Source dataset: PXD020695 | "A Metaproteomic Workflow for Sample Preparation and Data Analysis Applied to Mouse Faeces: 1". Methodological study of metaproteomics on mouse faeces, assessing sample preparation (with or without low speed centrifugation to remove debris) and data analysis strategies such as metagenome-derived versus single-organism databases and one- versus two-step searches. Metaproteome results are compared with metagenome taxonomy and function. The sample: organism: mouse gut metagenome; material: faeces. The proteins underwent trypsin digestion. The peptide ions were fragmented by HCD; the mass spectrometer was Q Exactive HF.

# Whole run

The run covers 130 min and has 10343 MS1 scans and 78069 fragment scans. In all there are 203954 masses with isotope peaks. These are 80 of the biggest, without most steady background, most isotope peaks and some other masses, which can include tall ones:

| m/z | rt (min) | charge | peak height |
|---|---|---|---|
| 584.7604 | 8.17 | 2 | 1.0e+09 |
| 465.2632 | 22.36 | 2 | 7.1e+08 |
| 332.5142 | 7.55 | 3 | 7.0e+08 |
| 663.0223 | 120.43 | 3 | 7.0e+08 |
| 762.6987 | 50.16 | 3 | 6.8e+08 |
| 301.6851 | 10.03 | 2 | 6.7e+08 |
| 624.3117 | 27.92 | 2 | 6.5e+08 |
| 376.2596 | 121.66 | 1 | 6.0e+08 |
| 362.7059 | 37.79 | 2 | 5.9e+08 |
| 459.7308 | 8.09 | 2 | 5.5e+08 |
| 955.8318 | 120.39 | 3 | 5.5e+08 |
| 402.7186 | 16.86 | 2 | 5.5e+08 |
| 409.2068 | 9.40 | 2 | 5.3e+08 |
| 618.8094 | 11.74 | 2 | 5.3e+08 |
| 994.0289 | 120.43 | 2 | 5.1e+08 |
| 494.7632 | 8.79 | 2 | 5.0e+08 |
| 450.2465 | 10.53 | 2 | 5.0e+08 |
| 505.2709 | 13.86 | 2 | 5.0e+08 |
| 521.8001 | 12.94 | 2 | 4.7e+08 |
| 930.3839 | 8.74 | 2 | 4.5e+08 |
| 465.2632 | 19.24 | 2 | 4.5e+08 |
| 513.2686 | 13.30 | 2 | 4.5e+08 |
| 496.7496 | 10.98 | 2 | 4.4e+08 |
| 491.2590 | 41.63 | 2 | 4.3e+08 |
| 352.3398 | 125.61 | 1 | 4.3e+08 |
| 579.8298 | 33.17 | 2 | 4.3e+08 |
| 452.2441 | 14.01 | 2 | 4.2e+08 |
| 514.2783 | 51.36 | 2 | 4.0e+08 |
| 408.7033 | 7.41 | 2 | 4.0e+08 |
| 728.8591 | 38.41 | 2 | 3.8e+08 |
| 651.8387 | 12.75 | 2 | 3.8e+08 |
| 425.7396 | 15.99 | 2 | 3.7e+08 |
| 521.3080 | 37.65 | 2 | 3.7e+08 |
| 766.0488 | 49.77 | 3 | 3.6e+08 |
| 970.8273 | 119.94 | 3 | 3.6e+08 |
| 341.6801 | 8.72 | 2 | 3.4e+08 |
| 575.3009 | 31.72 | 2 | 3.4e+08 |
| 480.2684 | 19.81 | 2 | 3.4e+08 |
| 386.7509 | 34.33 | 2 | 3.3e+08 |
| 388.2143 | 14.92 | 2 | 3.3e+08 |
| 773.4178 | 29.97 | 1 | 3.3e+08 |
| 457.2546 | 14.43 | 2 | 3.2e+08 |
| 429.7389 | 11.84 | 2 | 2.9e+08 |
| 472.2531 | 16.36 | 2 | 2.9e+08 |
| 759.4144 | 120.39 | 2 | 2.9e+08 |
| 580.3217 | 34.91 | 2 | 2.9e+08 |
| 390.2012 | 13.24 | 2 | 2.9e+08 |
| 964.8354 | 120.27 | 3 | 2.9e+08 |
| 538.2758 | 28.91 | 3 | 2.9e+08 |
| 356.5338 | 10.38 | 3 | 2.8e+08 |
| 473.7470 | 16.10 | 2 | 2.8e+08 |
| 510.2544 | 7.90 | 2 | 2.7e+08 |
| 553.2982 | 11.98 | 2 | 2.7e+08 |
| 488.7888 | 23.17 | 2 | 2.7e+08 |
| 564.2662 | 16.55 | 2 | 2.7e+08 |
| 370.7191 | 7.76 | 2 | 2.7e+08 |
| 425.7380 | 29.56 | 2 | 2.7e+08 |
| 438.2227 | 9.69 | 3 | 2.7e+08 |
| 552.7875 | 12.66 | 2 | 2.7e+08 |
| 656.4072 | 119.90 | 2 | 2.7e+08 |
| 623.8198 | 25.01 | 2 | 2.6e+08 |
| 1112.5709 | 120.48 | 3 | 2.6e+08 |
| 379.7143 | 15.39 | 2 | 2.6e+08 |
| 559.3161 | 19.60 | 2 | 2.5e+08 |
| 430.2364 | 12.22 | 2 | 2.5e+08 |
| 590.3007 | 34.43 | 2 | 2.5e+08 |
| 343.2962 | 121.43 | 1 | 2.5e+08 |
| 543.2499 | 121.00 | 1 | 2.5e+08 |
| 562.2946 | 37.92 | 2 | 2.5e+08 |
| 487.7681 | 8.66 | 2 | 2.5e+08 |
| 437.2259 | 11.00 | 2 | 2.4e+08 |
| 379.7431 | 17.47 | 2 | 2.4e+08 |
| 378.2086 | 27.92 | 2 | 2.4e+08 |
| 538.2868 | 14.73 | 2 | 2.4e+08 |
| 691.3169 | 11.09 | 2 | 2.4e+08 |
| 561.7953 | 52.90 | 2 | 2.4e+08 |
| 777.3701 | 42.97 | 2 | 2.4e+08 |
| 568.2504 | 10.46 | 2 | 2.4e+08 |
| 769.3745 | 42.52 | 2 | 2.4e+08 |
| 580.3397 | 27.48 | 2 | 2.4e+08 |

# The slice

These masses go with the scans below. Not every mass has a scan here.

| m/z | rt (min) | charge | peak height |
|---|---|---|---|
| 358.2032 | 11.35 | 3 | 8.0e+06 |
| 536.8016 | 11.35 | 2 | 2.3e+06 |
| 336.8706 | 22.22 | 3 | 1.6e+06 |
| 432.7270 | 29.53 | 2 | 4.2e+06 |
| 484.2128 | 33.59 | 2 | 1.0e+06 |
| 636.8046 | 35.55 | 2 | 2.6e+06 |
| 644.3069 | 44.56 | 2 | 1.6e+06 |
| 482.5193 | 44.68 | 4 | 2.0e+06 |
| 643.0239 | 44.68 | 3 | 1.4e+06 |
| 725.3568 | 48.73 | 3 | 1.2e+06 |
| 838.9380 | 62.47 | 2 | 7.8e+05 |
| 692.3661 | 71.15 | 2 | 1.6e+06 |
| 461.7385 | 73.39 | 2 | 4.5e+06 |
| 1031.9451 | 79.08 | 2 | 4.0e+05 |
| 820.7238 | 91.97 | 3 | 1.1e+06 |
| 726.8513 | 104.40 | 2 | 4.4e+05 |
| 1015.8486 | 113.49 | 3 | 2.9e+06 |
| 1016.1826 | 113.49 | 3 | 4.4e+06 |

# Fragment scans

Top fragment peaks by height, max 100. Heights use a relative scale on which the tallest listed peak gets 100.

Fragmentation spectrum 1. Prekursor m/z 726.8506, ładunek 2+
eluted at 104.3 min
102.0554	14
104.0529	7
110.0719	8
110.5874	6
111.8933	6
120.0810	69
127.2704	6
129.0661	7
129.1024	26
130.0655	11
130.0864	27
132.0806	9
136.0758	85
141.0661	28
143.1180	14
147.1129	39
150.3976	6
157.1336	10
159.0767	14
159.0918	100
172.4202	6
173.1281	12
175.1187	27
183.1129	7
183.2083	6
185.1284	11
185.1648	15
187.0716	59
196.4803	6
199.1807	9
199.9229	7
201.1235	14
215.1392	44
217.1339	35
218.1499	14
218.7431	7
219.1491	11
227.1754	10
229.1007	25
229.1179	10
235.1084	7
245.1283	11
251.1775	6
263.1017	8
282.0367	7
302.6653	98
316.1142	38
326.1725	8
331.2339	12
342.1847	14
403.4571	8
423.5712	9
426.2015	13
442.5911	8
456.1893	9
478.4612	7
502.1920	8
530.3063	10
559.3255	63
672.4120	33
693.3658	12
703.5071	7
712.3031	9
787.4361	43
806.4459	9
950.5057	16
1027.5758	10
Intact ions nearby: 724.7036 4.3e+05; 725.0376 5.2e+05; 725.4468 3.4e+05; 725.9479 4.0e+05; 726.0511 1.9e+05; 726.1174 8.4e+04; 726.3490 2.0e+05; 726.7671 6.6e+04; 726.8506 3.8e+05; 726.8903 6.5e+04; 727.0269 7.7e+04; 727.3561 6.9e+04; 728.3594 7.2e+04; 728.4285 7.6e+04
Peak assignments: y1 +K 147.1129; y2 +A 218.1499; y3 +L 331.2339; y5 +PM 559.3255; y6 +I 672.4120; y7 +D 787.4361; y8 +Y 950.5057; b2 +AD 187.0716; b3 +E 316.1142; b4 +W 502.1920; y1-H2O 129.1024; y1-NH3 130.0864; y2-NH3 201.1235; a2 159.0767; int. LA-CO 157.1336; int. LA 185.1284; int. PM 229.1007; int. DI 229.1179; int. DIP 326.1725; int. IPM 342.1847; immonium E 102.0554; immonium M 104.0529; immonium Y 136.0758; immonium W 159.0918
What it could be:
#1 ADEWYDIPMLAK picked at isotope +1 - 99%

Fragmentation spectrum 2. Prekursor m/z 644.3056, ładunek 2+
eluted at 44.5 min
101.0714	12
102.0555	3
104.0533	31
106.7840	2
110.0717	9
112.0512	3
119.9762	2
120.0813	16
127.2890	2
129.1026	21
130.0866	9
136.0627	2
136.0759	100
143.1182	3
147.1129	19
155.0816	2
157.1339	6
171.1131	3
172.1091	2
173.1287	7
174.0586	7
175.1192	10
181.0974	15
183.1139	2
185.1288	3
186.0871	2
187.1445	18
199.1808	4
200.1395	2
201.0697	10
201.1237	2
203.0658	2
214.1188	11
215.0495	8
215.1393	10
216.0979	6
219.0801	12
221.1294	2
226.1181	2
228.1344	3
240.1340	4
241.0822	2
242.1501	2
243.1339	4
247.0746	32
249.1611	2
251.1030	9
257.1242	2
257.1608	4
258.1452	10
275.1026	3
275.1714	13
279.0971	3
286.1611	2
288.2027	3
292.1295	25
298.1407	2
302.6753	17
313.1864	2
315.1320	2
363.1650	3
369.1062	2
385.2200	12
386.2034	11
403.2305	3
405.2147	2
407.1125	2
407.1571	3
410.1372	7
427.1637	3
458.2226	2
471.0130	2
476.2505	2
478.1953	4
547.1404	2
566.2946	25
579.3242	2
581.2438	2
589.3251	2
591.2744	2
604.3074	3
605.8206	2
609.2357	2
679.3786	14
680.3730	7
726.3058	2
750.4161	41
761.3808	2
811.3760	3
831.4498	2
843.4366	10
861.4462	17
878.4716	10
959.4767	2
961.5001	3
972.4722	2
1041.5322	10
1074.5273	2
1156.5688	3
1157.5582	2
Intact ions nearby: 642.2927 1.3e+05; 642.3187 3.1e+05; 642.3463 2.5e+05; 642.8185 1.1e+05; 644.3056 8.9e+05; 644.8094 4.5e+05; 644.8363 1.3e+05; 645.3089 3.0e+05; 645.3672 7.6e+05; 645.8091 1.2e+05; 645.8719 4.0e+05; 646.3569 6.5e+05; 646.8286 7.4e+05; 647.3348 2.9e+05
Peak assignments: y1 +K 147.1129; y2 +Q 275.1714; y3 +Q 403.2305; y4 +Y 566.2946; y5 +L 679.3786; y6 +A 750.4161; y7 +Q 878.4716; y8 +Y 1041.5322; y9 +D 1156.5688; b2 +MD 247.0746; b3 +Y 410.1372; b5 +QA 609.2357; y1-H2O 129.1026; y1-NH3 130.0866; y2-H2O 257.1608; y2-NH3 258.1452; y3-H2O 385.2200; y3-NH3 386.2034; y7-NH3 861.4462; a2 219.0801; a5 581.2438; int. AL-CO 157.1339; int. AL 185.1288; int. DY-CO 251.1030; int. QQ 257.1242; int. DY 279.0971; int. YQ 292.1295; int. QAL 313.1864; int. YQA 363.1650; int. LYQ 405.2147; int. DYQ 407.1571; int. YQAL 476.2505; int. DYQA 478.1953; immonium Q 101.0714; immonium M 104.0533; immonium Y 136.0759
What it could be:
#1 MDYQALYQQK - 99%

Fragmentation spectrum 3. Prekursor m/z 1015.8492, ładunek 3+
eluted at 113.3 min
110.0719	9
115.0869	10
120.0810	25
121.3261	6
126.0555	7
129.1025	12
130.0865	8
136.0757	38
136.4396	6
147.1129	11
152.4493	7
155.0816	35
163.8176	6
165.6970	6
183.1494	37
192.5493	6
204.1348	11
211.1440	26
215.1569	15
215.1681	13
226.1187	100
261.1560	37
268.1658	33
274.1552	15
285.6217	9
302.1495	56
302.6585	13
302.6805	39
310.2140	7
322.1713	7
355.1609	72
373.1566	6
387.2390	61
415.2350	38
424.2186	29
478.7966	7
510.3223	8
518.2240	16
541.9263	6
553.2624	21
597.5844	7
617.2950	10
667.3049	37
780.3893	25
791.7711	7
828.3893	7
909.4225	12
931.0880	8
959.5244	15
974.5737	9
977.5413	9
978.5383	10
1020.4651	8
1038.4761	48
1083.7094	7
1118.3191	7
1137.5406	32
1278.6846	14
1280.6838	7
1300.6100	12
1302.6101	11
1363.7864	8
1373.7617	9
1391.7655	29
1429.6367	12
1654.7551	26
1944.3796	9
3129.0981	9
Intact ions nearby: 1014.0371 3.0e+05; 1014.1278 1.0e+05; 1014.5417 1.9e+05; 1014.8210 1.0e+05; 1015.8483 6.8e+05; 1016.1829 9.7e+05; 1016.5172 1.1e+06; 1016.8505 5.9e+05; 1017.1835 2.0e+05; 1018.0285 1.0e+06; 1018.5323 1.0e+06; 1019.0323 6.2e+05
Peak assignments: y1 +K 147.1129; y2 +G 204.1348; y3 +G 261.1560; y4 +Y 424.2186; y5 +E 553.2624; y6 +N 667.3049; y7 +I 780.3893; y8 +E 909.4225; y9 +E 1038.4761; y10 +V 1137.5406; y11 +Y 1300.6100; y12 +E 1429.6367; y14 +PQ 1654.7551; b2 +LP 211.1440; b3 +G 268.1658; b4 +F 415.2350; b9 974.5737; b14 1391.7655; y1-H2O 129.1025; y1-NH3 130.0865; y9-H2O 1020.4651; b14-H2O 1373.7617; a2 183.1494; a4 387.2390; int. PG 155.0816; int. PQ 226.1187; int. PGF 302.1495; int. PIV 310.2140; int. PQE 355.1609; int. PQEY 518.2240; int. PQEYV 617.2950; immonium H 110.0719; immonium F 120.0810; immonium Y 136.0757
What it could be:
#1 LPGFPIVLHGSSSVPQEYVEEINEYGGK - 99%

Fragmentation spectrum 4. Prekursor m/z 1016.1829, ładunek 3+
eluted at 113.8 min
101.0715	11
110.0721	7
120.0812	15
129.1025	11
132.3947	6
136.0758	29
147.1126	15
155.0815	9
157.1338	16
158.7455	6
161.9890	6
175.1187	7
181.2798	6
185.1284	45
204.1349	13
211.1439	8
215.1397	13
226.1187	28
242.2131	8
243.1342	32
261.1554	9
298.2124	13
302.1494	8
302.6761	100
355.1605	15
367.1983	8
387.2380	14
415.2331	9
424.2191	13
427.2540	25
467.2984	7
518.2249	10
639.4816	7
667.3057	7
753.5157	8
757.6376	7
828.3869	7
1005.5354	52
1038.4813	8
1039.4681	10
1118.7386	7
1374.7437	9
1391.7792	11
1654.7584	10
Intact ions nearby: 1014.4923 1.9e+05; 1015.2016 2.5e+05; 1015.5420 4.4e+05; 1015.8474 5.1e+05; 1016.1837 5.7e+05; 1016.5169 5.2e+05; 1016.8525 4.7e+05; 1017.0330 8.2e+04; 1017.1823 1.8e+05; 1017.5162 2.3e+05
Peak assignments: y1 +K 147.1126; y2 +G 204.1349; y3 +G 261.1554; y4 +Y 424.2191; y6 +NE 667.3057; y9 +EEI 1038.4813; y14 1654.7584; b2 +LP 211.1439; b4 +GF 415.2331; b14 1391.7792; y1-H2O 129.1025; a4 387.2380; int. PGF 302.1494; int. PQE 355.1605; int. PQEY 518.2249; immonium Q 101.0715; immonium H 110.0721; immonium F 120.0812; immonium Y 136.0758
What it could be:
#1 LPGFPIVLHGSSSVPQEYVEEINEYGGK picked at isotope +1 - 90%

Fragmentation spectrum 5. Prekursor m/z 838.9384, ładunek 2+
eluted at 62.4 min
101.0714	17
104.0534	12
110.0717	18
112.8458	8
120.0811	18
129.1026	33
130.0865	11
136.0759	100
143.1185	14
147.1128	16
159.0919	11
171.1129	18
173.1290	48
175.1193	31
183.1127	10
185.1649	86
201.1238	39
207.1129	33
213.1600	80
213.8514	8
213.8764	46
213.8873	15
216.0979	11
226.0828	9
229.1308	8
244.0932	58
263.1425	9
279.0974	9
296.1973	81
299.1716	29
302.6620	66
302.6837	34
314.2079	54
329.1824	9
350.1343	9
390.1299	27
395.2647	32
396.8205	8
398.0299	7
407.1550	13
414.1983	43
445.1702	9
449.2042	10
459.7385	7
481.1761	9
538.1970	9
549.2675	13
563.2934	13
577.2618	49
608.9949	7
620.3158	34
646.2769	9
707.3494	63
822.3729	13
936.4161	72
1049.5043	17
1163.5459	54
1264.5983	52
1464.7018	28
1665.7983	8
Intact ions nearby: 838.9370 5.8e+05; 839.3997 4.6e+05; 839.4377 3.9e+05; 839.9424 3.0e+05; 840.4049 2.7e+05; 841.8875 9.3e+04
Peak assignments: y1 +R 175.1193; y5 563.2934; y6 +G 620.3158; y7 +S 707.3494; y8 +D 822.3729; y9 +N 936.4161; y10 +L 1049.5043; y11 +N 1163.5459; y12 +T 1264.5983; y14 +TV 1464.7018; b2 +VI 213.1600; b3 +T 314.2079; b3-H2O 296.1973; b4-H2O 395.2647; a2 185.1649; int. TV-CO 173.1290; int. TV-H2O 183.1127; int. TV 201.1238; int. TN 216.0979; int. TNL 329.1824; immonium F 120.0811
What it could be:
#1 VITVTNLNDSGPGSFR - 99%

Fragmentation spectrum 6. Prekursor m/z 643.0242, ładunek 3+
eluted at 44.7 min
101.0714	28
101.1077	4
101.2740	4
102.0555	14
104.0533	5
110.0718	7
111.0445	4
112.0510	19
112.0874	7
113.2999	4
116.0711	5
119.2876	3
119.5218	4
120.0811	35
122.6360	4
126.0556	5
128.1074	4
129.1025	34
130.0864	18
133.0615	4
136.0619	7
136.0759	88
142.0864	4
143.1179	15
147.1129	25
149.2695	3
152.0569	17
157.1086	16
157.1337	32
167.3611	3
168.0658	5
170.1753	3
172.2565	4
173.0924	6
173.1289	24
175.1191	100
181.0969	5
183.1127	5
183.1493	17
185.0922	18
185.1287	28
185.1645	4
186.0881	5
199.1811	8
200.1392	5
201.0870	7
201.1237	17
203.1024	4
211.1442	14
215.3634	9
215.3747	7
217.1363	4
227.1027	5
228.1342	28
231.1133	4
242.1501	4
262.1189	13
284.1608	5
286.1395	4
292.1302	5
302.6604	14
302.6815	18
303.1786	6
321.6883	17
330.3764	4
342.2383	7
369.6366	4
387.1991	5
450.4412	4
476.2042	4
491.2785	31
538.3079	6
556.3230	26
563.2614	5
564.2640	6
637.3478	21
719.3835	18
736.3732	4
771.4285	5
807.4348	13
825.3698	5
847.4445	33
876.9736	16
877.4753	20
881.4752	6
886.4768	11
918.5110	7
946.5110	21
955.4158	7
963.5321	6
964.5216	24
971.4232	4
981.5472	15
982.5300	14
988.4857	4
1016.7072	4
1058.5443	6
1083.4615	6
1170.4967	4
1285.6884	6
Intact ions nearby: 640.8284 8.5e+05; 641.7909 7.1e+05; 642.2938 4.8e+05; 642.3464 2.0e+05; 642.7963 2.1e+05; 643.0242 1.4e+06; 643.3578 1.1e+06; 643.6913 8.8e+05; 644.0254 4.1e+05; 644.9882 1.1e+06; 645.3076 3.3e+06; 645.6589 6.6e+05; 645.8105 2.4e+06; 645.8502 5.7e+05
Peak assignments: y1 +R 175.1191; y3 +PD 387.1991; y5++ +VR 321.6883; y8 +PIE 981.5472; y8++ 491.2785; b6 556.3230; b7 +Y 719.3835; b8 +Q 847.4445; b9 +V 946.5110; b12 +PIE 1285.6884; b16++ 876.9736; y1-H2O 157.1086; y8-H2O 963.5321; y8-NH3 964.5216; b6-H2O 538.3079; a9 918.5110; prec-NH3+++ 637.3478; int. GGA 186.0881; int. IGG 228.1342; immonium Q 101.0714; immonium E 102.0555; immonium R-NH3 112.0874; immonium Y 136.0759; b16++ isotope 877.4753
What it could be:
#1 RIGGATYQVPIEVRPDR - 90%

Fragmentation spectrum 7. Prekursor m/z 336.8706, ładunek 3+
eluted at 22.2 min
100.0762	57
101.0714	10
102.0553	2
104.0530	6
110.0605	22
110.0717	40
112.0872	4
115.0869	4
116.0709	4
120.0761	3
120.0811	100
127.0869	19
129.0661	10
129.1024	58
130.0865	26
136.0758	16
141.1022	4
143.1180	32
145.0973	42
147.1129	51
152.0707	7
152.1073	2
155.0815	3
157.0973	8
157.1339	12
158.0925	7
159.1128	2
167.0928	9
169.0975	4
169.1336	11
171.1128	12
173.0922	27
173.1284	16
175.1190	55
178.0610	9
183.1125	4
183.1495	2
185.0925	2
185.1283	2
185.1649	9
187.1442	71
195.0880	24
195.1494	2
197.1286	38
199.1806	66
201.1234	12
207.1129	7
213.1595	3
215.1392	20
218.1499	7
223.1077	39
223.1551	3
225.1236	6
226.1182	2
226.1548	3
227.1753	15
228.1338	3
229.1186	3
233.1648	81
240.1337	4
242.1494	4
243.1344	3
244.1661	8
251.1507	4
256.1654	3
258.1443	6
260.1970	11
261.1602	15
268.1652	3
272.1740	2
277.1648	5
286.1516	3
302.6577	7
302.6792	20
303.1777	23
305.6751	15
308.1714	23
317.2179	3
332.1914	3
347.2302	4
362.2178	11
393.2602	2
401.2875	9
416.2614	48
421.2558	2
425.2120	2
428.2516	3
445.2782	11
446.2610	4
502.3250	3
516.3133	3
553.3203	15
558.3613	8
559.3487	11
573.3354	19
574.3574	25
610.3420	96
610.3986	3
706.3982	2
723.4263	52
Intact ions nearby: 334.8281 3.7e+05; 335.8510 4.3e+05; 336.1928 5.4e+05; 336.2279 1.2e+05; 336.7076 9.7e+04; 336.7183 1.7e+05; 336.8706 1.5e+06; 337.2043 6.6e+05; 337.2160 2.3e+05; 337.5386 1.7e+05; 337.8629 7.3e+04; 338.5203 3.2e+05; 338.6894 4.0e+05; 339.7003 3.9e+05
Peak assignments: y1 +R 175.1190; y2 +Q 303.1777; y3 +I 416.2614; y4 +H 553.3203; y4++ 277.1648; y5 +G 610.3420; y5++ 305.6751; y6 +I 723.4263; y6++ 362.2178; b2 +AT 173.0922; y1-NH3 158.0925; y2-NH3 286.1516; y6-NH3 706.3982; b2-H2O 155.0815; b3-H2O 268.1652; a2 145.0973; int. IGH 308.1714; int. IIGH 421.2558; immonium Q 101.0714; immonium H 110.0717; immonium R-NH3 112.0872
What it could be:
#1 ATIIGHIQR - 50%
#2 ATILGHIQR - 50%

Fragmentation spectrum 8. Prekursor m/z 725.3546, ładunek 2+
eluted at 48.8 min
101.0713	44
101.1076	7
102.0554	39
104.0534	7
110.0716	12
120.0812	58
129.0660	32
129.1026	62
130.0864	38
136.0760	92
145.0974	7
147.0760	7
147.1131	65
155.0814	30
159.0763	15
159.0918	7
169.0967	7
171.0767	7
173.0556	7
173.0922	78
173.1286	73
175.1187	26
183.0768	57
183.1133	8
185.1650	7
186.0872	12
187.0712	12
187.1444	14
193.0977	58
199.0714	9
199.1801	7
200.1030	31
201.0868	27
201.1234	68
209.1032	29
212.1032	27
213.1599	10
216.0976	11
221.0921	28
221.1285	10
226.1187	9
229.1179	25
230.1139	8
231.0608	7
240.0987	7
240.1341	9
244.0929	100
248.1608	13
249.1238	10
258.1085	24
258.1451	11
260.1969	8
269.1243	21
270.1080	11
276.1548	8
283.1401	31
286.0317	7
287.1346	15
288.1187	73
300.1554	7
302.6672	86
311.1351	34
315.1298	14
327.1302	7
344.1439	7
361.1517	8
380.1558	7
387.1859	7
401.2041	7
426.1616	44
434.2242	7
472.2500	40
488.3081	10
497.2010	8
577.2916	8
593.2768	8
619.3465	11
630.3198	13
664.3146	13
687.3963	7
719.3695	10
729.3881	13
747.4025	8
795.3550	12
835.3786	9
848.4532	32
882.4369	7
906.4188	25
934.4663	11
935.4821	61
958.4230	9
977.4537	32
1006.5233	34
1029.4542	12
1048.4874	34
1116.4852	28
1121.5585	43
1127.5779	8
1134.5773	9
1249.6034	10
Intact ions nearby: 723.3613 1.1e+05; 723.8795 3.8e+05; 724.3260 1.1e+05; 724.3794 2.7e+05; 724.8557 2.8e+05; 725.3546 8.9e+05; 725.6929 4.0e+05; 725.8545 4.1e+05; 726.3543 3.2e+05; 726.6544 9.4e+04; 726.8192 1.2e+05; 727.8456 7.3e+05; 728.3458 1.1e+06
Peak assignments: y1 +R 175.1187; y5 577.2916; y7 +EE 835.3786; y8 +A 906.4188; y9 +A 977.4537; y10 +A 1048.4874; b2 +TA 173.0922; b3 +D 288.1187; b4 +I 401.2041; y4-H2O 472.2500; b2-H2O 155.0814; b3-H2O 270.1080; a2 145.0974; immonium E 102.0554
What it could be:
#1 TADIAAAEESLSDR picked at isotope +1 - 99%

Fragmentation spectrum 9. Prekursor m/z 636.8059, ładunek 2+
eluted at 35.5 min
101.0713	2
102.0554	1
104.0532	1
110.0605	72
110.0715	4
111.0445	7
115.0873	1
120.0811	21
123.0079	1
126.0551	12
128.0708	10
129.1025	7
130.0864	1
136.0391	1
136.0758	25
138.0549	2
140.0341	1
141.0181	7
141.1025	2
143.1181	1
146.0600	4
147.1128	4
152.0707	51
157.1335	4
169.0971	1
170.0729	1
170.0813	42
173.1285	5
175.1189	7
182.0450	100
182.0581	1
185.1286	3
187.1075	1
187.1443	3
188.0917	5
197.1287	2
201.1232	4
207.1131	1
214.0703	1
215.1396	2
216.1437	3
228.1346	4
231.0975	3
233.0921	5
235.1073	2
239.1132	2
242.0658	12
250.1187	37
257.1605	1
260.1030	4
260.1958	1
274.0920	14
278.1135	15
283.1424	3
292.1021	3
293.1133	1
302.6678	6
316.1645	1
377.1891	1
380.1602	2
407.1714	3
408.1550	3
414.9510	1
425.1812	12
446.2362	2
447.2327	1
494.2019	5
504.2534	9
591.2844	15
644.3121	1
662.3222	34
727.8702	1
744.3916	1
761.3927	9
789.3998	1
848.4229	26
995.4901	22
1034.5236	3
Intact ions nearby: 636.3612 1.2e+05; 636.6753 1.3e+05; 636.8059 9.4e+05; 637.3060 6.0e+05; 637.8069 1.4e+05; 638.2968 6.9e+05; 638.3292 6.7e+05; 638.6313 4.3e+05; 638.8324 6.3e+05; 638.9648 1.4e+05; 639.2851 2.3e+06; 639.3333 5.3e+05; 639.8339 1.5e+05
Peak assignments: y1 +R 175.1189; y5 447.2327; y6 +G 504.2534; y7 +S 591.2844; y8 +A 662.3222; y9 +V 761.3927; y10 +S 848.4229; y11 +F 995.4901; b2 +NY 278.1135; b3 +F 425.1812; y3-NH3 316.1645; y8-H2O 644.3121; b2-H2O 260.1030; b3-H2O 407.1714; b3-NH3 408.1550; b4-H2O 494.2019; a2 250.1187; immonium F 120.0811; immonium Y 136.0758
What it could be:
#1 NYFSVASGGGTGR - 99%

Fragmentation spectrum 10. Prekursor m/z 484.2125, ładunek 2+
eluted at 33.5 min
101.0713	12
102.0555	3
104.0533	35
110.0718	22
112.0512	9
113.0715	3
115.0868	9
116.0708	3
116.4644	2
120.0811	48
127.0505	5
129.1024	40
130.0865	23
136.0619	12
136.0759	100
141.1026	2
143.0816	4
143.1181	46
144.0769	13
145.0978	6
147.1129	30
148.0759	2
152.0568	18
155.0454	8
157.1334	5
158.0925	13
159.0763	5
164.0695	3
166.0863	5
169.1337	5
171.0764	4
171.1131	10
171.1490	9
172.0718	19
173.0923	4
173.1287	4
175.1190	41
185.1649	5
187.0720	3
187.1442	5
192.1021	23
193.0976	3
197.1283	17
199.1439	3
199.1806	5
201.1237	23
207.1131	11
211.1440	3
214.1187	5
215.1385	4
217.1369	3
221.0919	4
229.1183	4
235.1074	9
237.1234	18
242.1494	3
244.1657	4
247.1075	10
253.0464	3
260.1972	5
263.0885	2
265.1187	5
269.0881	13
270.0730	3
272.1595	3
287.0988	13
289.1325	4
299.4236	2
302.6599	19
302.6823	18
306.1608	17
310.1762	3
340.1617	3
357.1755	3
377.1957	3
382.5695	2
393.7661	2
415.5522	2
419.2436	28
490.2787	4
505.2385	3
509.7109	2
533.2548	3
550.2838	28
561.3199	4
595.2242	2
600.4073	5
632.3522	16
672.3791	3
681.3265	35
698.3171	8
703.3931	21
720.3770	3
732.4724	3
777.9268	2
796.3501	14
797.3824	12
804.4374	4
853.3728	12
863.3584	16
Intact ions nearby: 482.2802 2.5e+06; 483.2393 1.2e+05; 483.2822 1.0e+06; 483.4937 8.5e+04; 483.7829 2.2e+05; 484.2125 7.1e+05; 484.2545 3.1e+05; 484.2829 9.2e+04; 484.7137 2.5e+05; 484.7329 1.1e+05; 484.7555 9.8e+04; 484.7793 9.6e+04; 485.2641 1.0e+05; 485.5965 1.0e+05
Peak assignments: y1 +R 175.1190; y2 +M 306.1608; y3 +I 419.2436; y4 +M 550.2838; y5 +M 681.3265; y6 +D 796.3501; y7 +G 853.3728; b2 +NG 172.0718; b3 +D 287.0988; y1-NH3 158.0925; y2-NH3 289.1325; y4-NH3 533.2548; b2-NH3 155.0454; b3-H2O 269.0881; b3-NH3 270.0730; a2 144.0769; immonium M 104.0533
What it could be:
#1 NGDMMIMR - 99%

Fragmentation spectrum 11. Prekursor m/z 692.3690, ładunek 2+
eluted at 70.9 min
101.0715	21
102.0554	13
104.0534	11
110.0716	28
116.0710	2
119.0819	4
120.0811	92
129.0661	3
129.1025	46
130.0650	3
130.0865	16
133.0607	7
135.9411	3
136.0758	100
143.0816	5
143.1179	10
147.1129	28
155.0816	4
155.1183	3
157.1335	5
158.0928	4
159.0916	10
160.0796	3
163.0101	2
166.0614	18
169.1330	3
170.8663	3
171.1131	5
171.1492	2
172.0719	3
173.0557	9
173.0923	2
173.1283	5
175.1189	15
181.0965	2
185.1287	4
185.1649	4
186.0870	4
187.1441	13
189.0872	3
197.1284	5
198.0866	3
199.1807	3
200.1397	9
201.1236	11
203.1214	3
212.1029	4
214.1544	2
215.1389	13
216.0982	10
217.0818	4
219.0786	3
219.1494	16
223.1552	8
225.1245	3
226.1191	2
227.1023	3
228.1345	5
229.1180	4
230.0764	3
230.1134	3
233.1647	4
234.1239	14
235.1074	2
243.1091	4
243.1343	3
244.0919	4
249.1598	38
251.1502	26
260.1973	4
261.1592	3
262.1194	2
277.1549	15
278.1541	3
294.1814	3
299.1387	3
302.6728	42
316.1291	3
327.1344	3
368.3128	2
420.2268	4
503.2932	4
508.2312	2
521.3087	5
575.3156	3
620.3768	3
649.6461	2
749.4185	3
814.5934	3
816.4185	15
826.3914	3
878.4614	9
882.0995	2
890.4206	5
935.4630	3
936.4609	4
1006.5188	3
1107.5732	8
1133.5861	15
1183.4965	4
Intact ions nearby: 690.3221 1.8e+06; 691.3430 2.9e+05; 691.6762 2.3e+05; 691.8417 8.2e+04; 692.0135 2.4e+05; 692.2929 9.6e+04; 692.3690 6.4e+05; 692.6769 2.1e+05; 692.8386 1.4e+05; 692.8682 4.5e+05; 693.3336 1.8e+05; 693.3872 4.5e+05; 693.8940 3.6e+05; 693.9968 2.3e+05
Peak assignments: y1 +K 147.1129; y2 +L 260.1973; y4 +NF 521.3087; y5 +V 620.3768; y6 +E 749.4185; y7 +E 878.4614; y8 +Q 1006.5188; y9 +T 1107.5732; b2 +YL 277.1549; y1-H2O 129.1025; y1-NH3 130.0865; a2 249.1598; immonium Q 101.0715; immonium E 102.0554; immonium F 120.0811; immonium Y 136.0758
What it could be:
#1 YLTQEEVNFLK - 90%

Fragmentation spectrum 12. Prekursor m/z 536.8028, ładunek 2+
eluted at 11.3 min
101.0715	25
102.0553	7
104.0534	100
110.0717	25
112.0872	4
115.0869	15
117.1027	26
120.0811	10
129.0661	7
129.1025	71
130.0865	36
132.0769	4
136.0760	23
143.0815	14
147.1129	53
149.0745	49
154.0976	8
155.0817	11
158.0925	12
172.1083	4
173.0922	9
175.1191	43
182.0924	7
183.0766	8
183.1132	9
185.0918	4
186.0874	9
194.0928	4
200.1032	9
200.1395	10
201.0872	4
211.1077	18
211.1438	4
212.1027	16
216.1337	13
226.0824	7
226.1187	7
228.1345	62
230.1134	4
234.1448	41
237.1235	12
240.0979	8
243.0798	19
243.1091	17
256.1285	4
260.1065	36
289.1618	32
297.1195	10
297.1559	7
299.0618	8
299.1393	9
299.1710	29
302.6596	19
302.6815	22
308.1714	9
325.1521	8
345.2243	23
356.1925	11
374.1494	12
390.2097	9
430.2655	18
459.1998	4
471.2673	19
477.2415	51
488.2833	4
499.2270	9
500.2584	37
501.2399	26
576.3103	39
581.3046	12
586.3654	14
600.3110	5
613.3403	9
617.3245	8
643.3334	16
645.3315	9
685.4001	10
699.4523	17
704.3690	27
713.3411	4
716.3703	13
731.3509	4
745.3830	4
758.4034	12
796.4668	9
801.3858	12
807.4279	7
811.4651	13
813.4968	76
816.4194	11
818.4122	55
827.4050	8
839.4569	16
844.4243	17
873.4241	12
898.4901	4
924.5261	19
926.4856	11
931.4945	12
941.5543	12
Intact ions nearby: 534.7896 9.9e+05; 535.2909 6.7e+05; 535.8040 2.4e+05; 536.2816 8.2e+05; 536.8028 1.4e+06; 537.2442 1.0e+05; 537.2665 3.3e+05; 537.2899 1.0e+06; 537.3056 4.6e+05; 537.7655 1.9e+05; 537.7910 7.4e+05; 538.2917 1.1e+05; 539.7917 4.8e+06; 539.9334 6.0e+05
Peak assignments: y1 +K 147.1129; y2 +S 234.1448; y4 +PV 430.2655; y5 +R 586.3654; y6 +L 699.4523; y7 +N 813.4968; y8 +Q 941.5543; b2 +MQ 260.1065; b3 +N 374.1494; b5 +LR 643.3334; b7 +PV 839.4569; b8 +S 926.4856; y1-H2O 129.1025; y1-NH3 130.0865; y2-H2O 216.1337; y7-NH3 796.4668; y8-NH3 924.5261; b2-NH3 243.0798; a7 811.4651; a8 898.4901; int. QNL 356.1925; immonium Q 101.0715; immonium M 104.0534; immonium R-NH3 112.0872
What it could be:
#1 MQNLRPVSK - 99%

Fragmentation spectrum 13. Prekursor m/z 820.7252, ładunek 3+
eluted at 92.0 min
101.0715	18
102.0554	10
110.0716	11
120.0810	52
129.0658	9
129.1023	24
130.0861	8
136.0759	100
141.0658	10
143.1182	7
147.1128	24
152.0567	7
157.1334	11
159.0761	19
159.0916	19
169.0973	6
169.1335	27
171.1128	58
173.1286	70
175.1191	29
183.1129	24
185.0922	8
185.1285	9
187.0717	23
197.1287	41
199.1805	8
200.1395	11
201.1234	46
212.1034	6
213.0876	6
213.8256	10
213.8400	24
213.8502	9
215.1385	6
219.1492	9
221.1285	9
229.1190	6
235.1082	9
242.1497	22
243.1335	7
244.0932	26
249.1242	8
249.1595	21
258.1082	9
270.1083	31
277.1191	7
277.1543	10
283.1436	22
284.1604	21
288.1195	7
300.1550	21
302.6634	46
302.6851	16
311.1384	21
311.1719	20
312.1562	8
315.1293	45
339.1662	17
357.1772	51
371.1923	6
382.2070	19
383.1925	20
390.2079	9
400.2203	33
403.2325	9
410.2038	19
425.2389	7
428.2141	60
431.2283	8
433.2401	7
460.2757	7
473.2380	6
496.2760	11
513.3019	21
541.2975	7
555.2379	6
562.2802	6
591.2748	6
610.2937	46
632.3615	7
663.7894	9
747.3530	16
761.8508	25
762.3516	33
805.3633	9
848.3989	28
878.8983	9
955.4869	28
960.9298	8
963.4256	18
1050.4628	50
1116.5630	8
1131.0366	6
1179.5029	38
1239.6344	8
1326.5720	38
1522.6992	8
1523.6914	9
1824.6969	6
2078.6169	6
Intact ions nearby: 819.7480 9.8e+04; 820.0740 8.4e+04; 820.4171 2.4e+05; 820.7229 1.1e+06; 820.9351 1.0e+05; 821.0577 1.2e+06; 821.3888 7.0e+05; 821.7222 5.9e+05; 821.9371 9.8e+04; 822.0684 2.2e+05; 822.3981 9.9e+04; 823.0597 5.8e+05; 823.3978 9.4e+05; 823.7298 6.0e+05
Peak assignments: y1 +R 175.1191; y3 +NT 390.2079; y5 +GY 610.2937; y6 +H 747.3530; y7 +T 848.3989; y8 +D 963.4256; y9 +S 1050.4628; y10 +E 1179.5029; y11 +F 1326.5720; y11++ 663.7894; y13 +PV 1522.6992; y13++ 761.8508; y14++ +S 805.3633; y15++ +F 878.8983; b2 +LG 171.1128; b3 +A 242.1497; b4 +D 357.1772; b5 +A 428.2141; b6 +I 541.2975; b4-H2O 339.1662; b5-H2O 410.2038; b11-H2O 1116.5630; a2 143.1182; a5 400.2203; a6 513.3019; int. GAD 244.0932; int. ADA 258.1082; int. SPV 284.1604; int. DAI 300.1550; int. GADA 315.1293; int. ADAI 371.1923; int. FSPV 431.2283; int. PVFE 473.2380; immonium E 102.0554; immonium H 110.0716; immonium F 120.0810; immonium Y 136.0759; y13++ isotope 762.3516; y13 isotope 1523.6914
What it could be:
#1 LGADAIYFSPVFESDTHGYNTR - 99%

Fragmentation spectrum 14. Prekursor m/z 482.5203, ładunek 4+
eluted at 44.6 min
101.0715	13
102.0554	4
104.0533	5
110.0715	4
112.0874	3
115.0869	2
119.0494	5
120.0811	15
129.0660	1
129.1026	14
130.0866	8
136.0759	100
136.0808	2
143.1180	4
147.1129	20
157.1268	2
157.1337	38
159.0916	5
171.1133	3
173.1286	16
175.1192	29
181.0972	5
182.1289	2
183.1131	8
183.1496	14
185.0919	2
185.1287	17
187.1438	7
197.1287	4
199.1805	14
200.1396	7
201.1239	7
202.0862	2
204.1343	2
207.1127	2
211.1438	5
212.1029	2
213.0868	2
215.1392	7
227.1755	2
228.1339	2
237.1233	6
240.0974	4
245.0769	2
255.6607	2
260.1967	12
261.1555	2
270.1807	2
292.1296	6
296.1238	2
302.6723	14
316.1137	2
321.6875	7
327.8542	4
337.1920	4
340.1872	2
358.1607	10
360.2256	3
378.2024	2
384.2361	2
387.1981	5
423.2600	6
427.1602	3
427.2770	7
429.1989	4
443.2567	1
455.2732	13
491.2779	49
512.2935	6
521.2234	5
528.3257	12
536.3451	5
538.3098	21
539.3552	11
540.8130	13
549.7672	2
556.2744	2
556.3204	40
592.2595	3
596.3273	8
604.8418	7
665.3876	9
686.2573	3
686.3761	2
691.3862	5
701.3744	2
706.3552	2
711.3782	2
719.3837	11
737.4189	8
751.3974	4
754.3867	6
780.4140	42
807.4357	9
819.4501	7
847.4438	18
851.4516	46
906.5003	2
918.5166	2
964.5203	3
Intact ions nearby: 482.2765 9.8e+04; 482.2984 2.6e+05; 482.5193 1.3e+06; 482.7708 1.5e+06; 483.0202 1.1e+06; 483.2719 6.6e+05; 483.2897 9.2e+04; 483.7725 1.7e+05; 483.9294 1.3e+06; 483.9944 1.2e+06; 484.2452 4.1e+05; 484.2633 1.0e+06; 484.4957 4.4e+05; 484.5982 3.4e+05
Same neutral mass as scan 6, at another charge and at about the same time. Shared peaks include that scan's b6, b7, b8, y1, y3, y5++ and y8++.
Peak assignments: y1 +R 175.1192; y3 +PD 387.1981; y5++ +VR 321.6875; y8++ +PIE 491.2779; y8+++ 327.8542; y9++ +V 540.8130; y10++ +Q 604.8418; y11++ +Y 686.3761; b4 384.2361; b5 +A 455.2732; b6 +T 556.3204; b7 +Y 719.3837; b8 +Q 847.4438; y6-NH3 754.3867; y8-NH3 964.5203; y10-NH3++ 596.3273; b6-H2O 538.3098; b7-H2O 701.3744; a5 427.2770; a6 528.3257; a7 691.3862; a8 819.4501; int. IGG 228.1339; int. PIE 340.1872; immonium Q 101.0715; immonium E 102.0554; immonium R-NH3 112.0874; immonium Y 136.0759
What it could be:
#1 RIGGATYQVPIEVRPDR - 99%

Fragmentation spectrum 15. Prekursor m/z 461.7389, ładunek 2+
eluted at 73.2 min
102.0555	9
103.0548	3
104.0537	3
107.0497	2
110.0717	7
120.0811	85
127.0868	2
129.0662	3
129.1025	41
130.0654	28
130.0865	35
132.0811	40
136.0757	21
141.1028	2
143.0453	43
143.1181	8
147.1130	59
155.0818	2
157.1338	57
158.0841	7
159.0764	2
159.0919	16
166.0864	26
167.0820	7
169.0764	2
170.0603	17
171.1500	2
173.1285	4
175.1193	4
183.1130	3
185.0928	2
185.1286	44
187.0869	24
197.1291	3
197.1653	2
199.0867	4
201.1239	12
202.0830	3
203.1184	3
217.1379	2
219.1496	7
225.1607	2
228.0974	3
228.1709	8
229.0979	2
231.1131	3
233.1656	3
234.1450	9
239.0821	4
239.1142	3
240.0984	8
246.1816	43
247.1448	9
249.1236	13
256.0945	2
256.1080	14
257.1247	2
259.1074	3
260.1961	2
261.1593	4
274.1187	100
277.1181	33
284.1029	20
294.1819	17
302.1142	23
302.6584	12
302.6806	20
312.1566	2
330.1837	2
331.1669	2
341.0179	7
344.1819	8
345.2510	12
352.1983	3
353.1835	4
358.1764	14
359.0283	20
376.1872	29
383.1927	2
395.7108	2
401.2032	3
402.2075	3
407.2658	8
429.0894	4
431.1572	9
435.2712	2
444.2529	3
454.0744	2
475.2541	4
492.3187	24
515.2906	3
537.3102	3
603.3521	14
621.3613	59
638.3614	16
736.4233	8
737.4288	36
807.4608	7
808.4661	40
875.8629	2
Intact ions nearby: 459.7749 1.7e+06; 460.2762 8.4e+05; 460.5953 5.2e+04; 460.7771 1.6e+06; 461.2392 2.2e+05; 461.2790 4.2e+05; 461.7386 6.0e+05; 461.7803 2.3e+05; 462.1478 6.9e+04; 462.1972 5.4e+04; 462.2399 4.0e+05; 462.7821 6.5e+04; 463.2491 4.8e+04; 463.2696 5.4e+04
Peak assignments: y1 +K 147.1130; y2 +V 246.1816; y3 +V 345.2510; y4 +F 492.3187; y5 +E 621.3613; b2 +DW 302.1142; b3 +E 431.1572; y1-H2O 129.1025; y1-NH3 130.0865; y2-H2O 228.1709; y5-H2O 603.3521; y6-NH3++ 395.7108; b2-H2O 284.1029; a2 274.1187; int. EFV-H2O 358.1764; int. EFV 376.1872; int. EFVV 475.2541; immonium E 102.0555; immonium F 120.0811; immonium W 159.0919
What it could be:
#1 DWEFVVK - 75%
#2 something unlisted - 25%

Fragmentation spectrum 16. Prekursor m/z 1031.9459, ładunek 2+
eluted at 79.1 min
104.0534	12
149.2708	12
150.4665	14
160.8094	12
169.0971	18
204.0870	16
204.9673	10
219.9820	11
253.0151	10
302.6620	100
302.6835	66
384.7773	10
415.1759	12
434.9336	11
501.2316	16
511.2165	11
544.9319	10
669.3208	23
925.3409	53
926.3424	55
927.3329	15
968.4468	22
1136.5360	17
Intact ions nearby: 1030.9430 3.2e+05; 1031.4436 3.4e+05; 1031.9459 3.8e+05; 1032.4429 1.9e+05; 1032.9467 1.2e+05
Peak assignments: y10 925.3409; b4 501.2316; b6 +PA 669.3208; b9 +PAM 968.4468; b11 +PA 1136.5360; immonium M 104.0534; y10 isotope 926.3424
What it could be:
#1 KEENPAPAMPAPGMGGMGGMM picked at isotope +2 - 60%
#2 something unlisted - 40%

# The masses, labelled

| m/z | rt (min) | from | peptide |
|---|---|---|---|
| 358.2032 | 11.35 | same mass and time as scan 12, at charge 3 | MQNLRPVSK |
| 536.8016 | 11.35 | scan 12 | MQNLRPVSK |
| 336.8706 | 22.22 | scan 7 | ATIIGHIQR (I or L uncertain) |
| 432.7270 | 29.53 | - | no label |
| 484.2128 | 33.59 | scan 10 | NGDMMIMR |
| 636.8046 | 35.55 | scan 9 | NYFSVASGGGTGR |
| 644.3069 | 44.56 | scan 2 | MDYQALYQQK |
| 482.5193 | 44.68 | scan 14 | RIGGATYQVPIEVRPDR |
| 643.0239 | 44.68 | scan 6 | RIGGATYQVPIEVRPDR |
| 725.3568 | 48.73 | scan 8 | TADIAAAEESLSDR picked at isotope +1 |
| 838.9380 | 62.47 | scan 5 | VITVTNLNDSGPGSFR |
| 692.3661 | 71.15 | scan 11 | YLTQEEVNFLK |
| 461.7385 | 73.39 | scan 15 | DWEFVVK (uncertain) |
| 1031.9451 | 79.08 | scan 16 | KEENPAPAMPAPGMGGMGGMM picked at isotope +2 (uncertain) |
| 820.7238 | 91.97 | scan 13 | LGADAIYFSPVFESDTHGYNTR |
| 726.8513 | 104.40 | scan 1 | ADEWYDIPMLAK picked at isotope +1 |
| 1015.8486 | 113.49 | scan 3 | LPGFPIVLHGSSSVPQEYVEEINEYGGK |
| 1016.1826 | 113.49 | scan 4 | LPGFPIVLHGSSSVPQEYVEEINEYGGK picked at isotope +1 |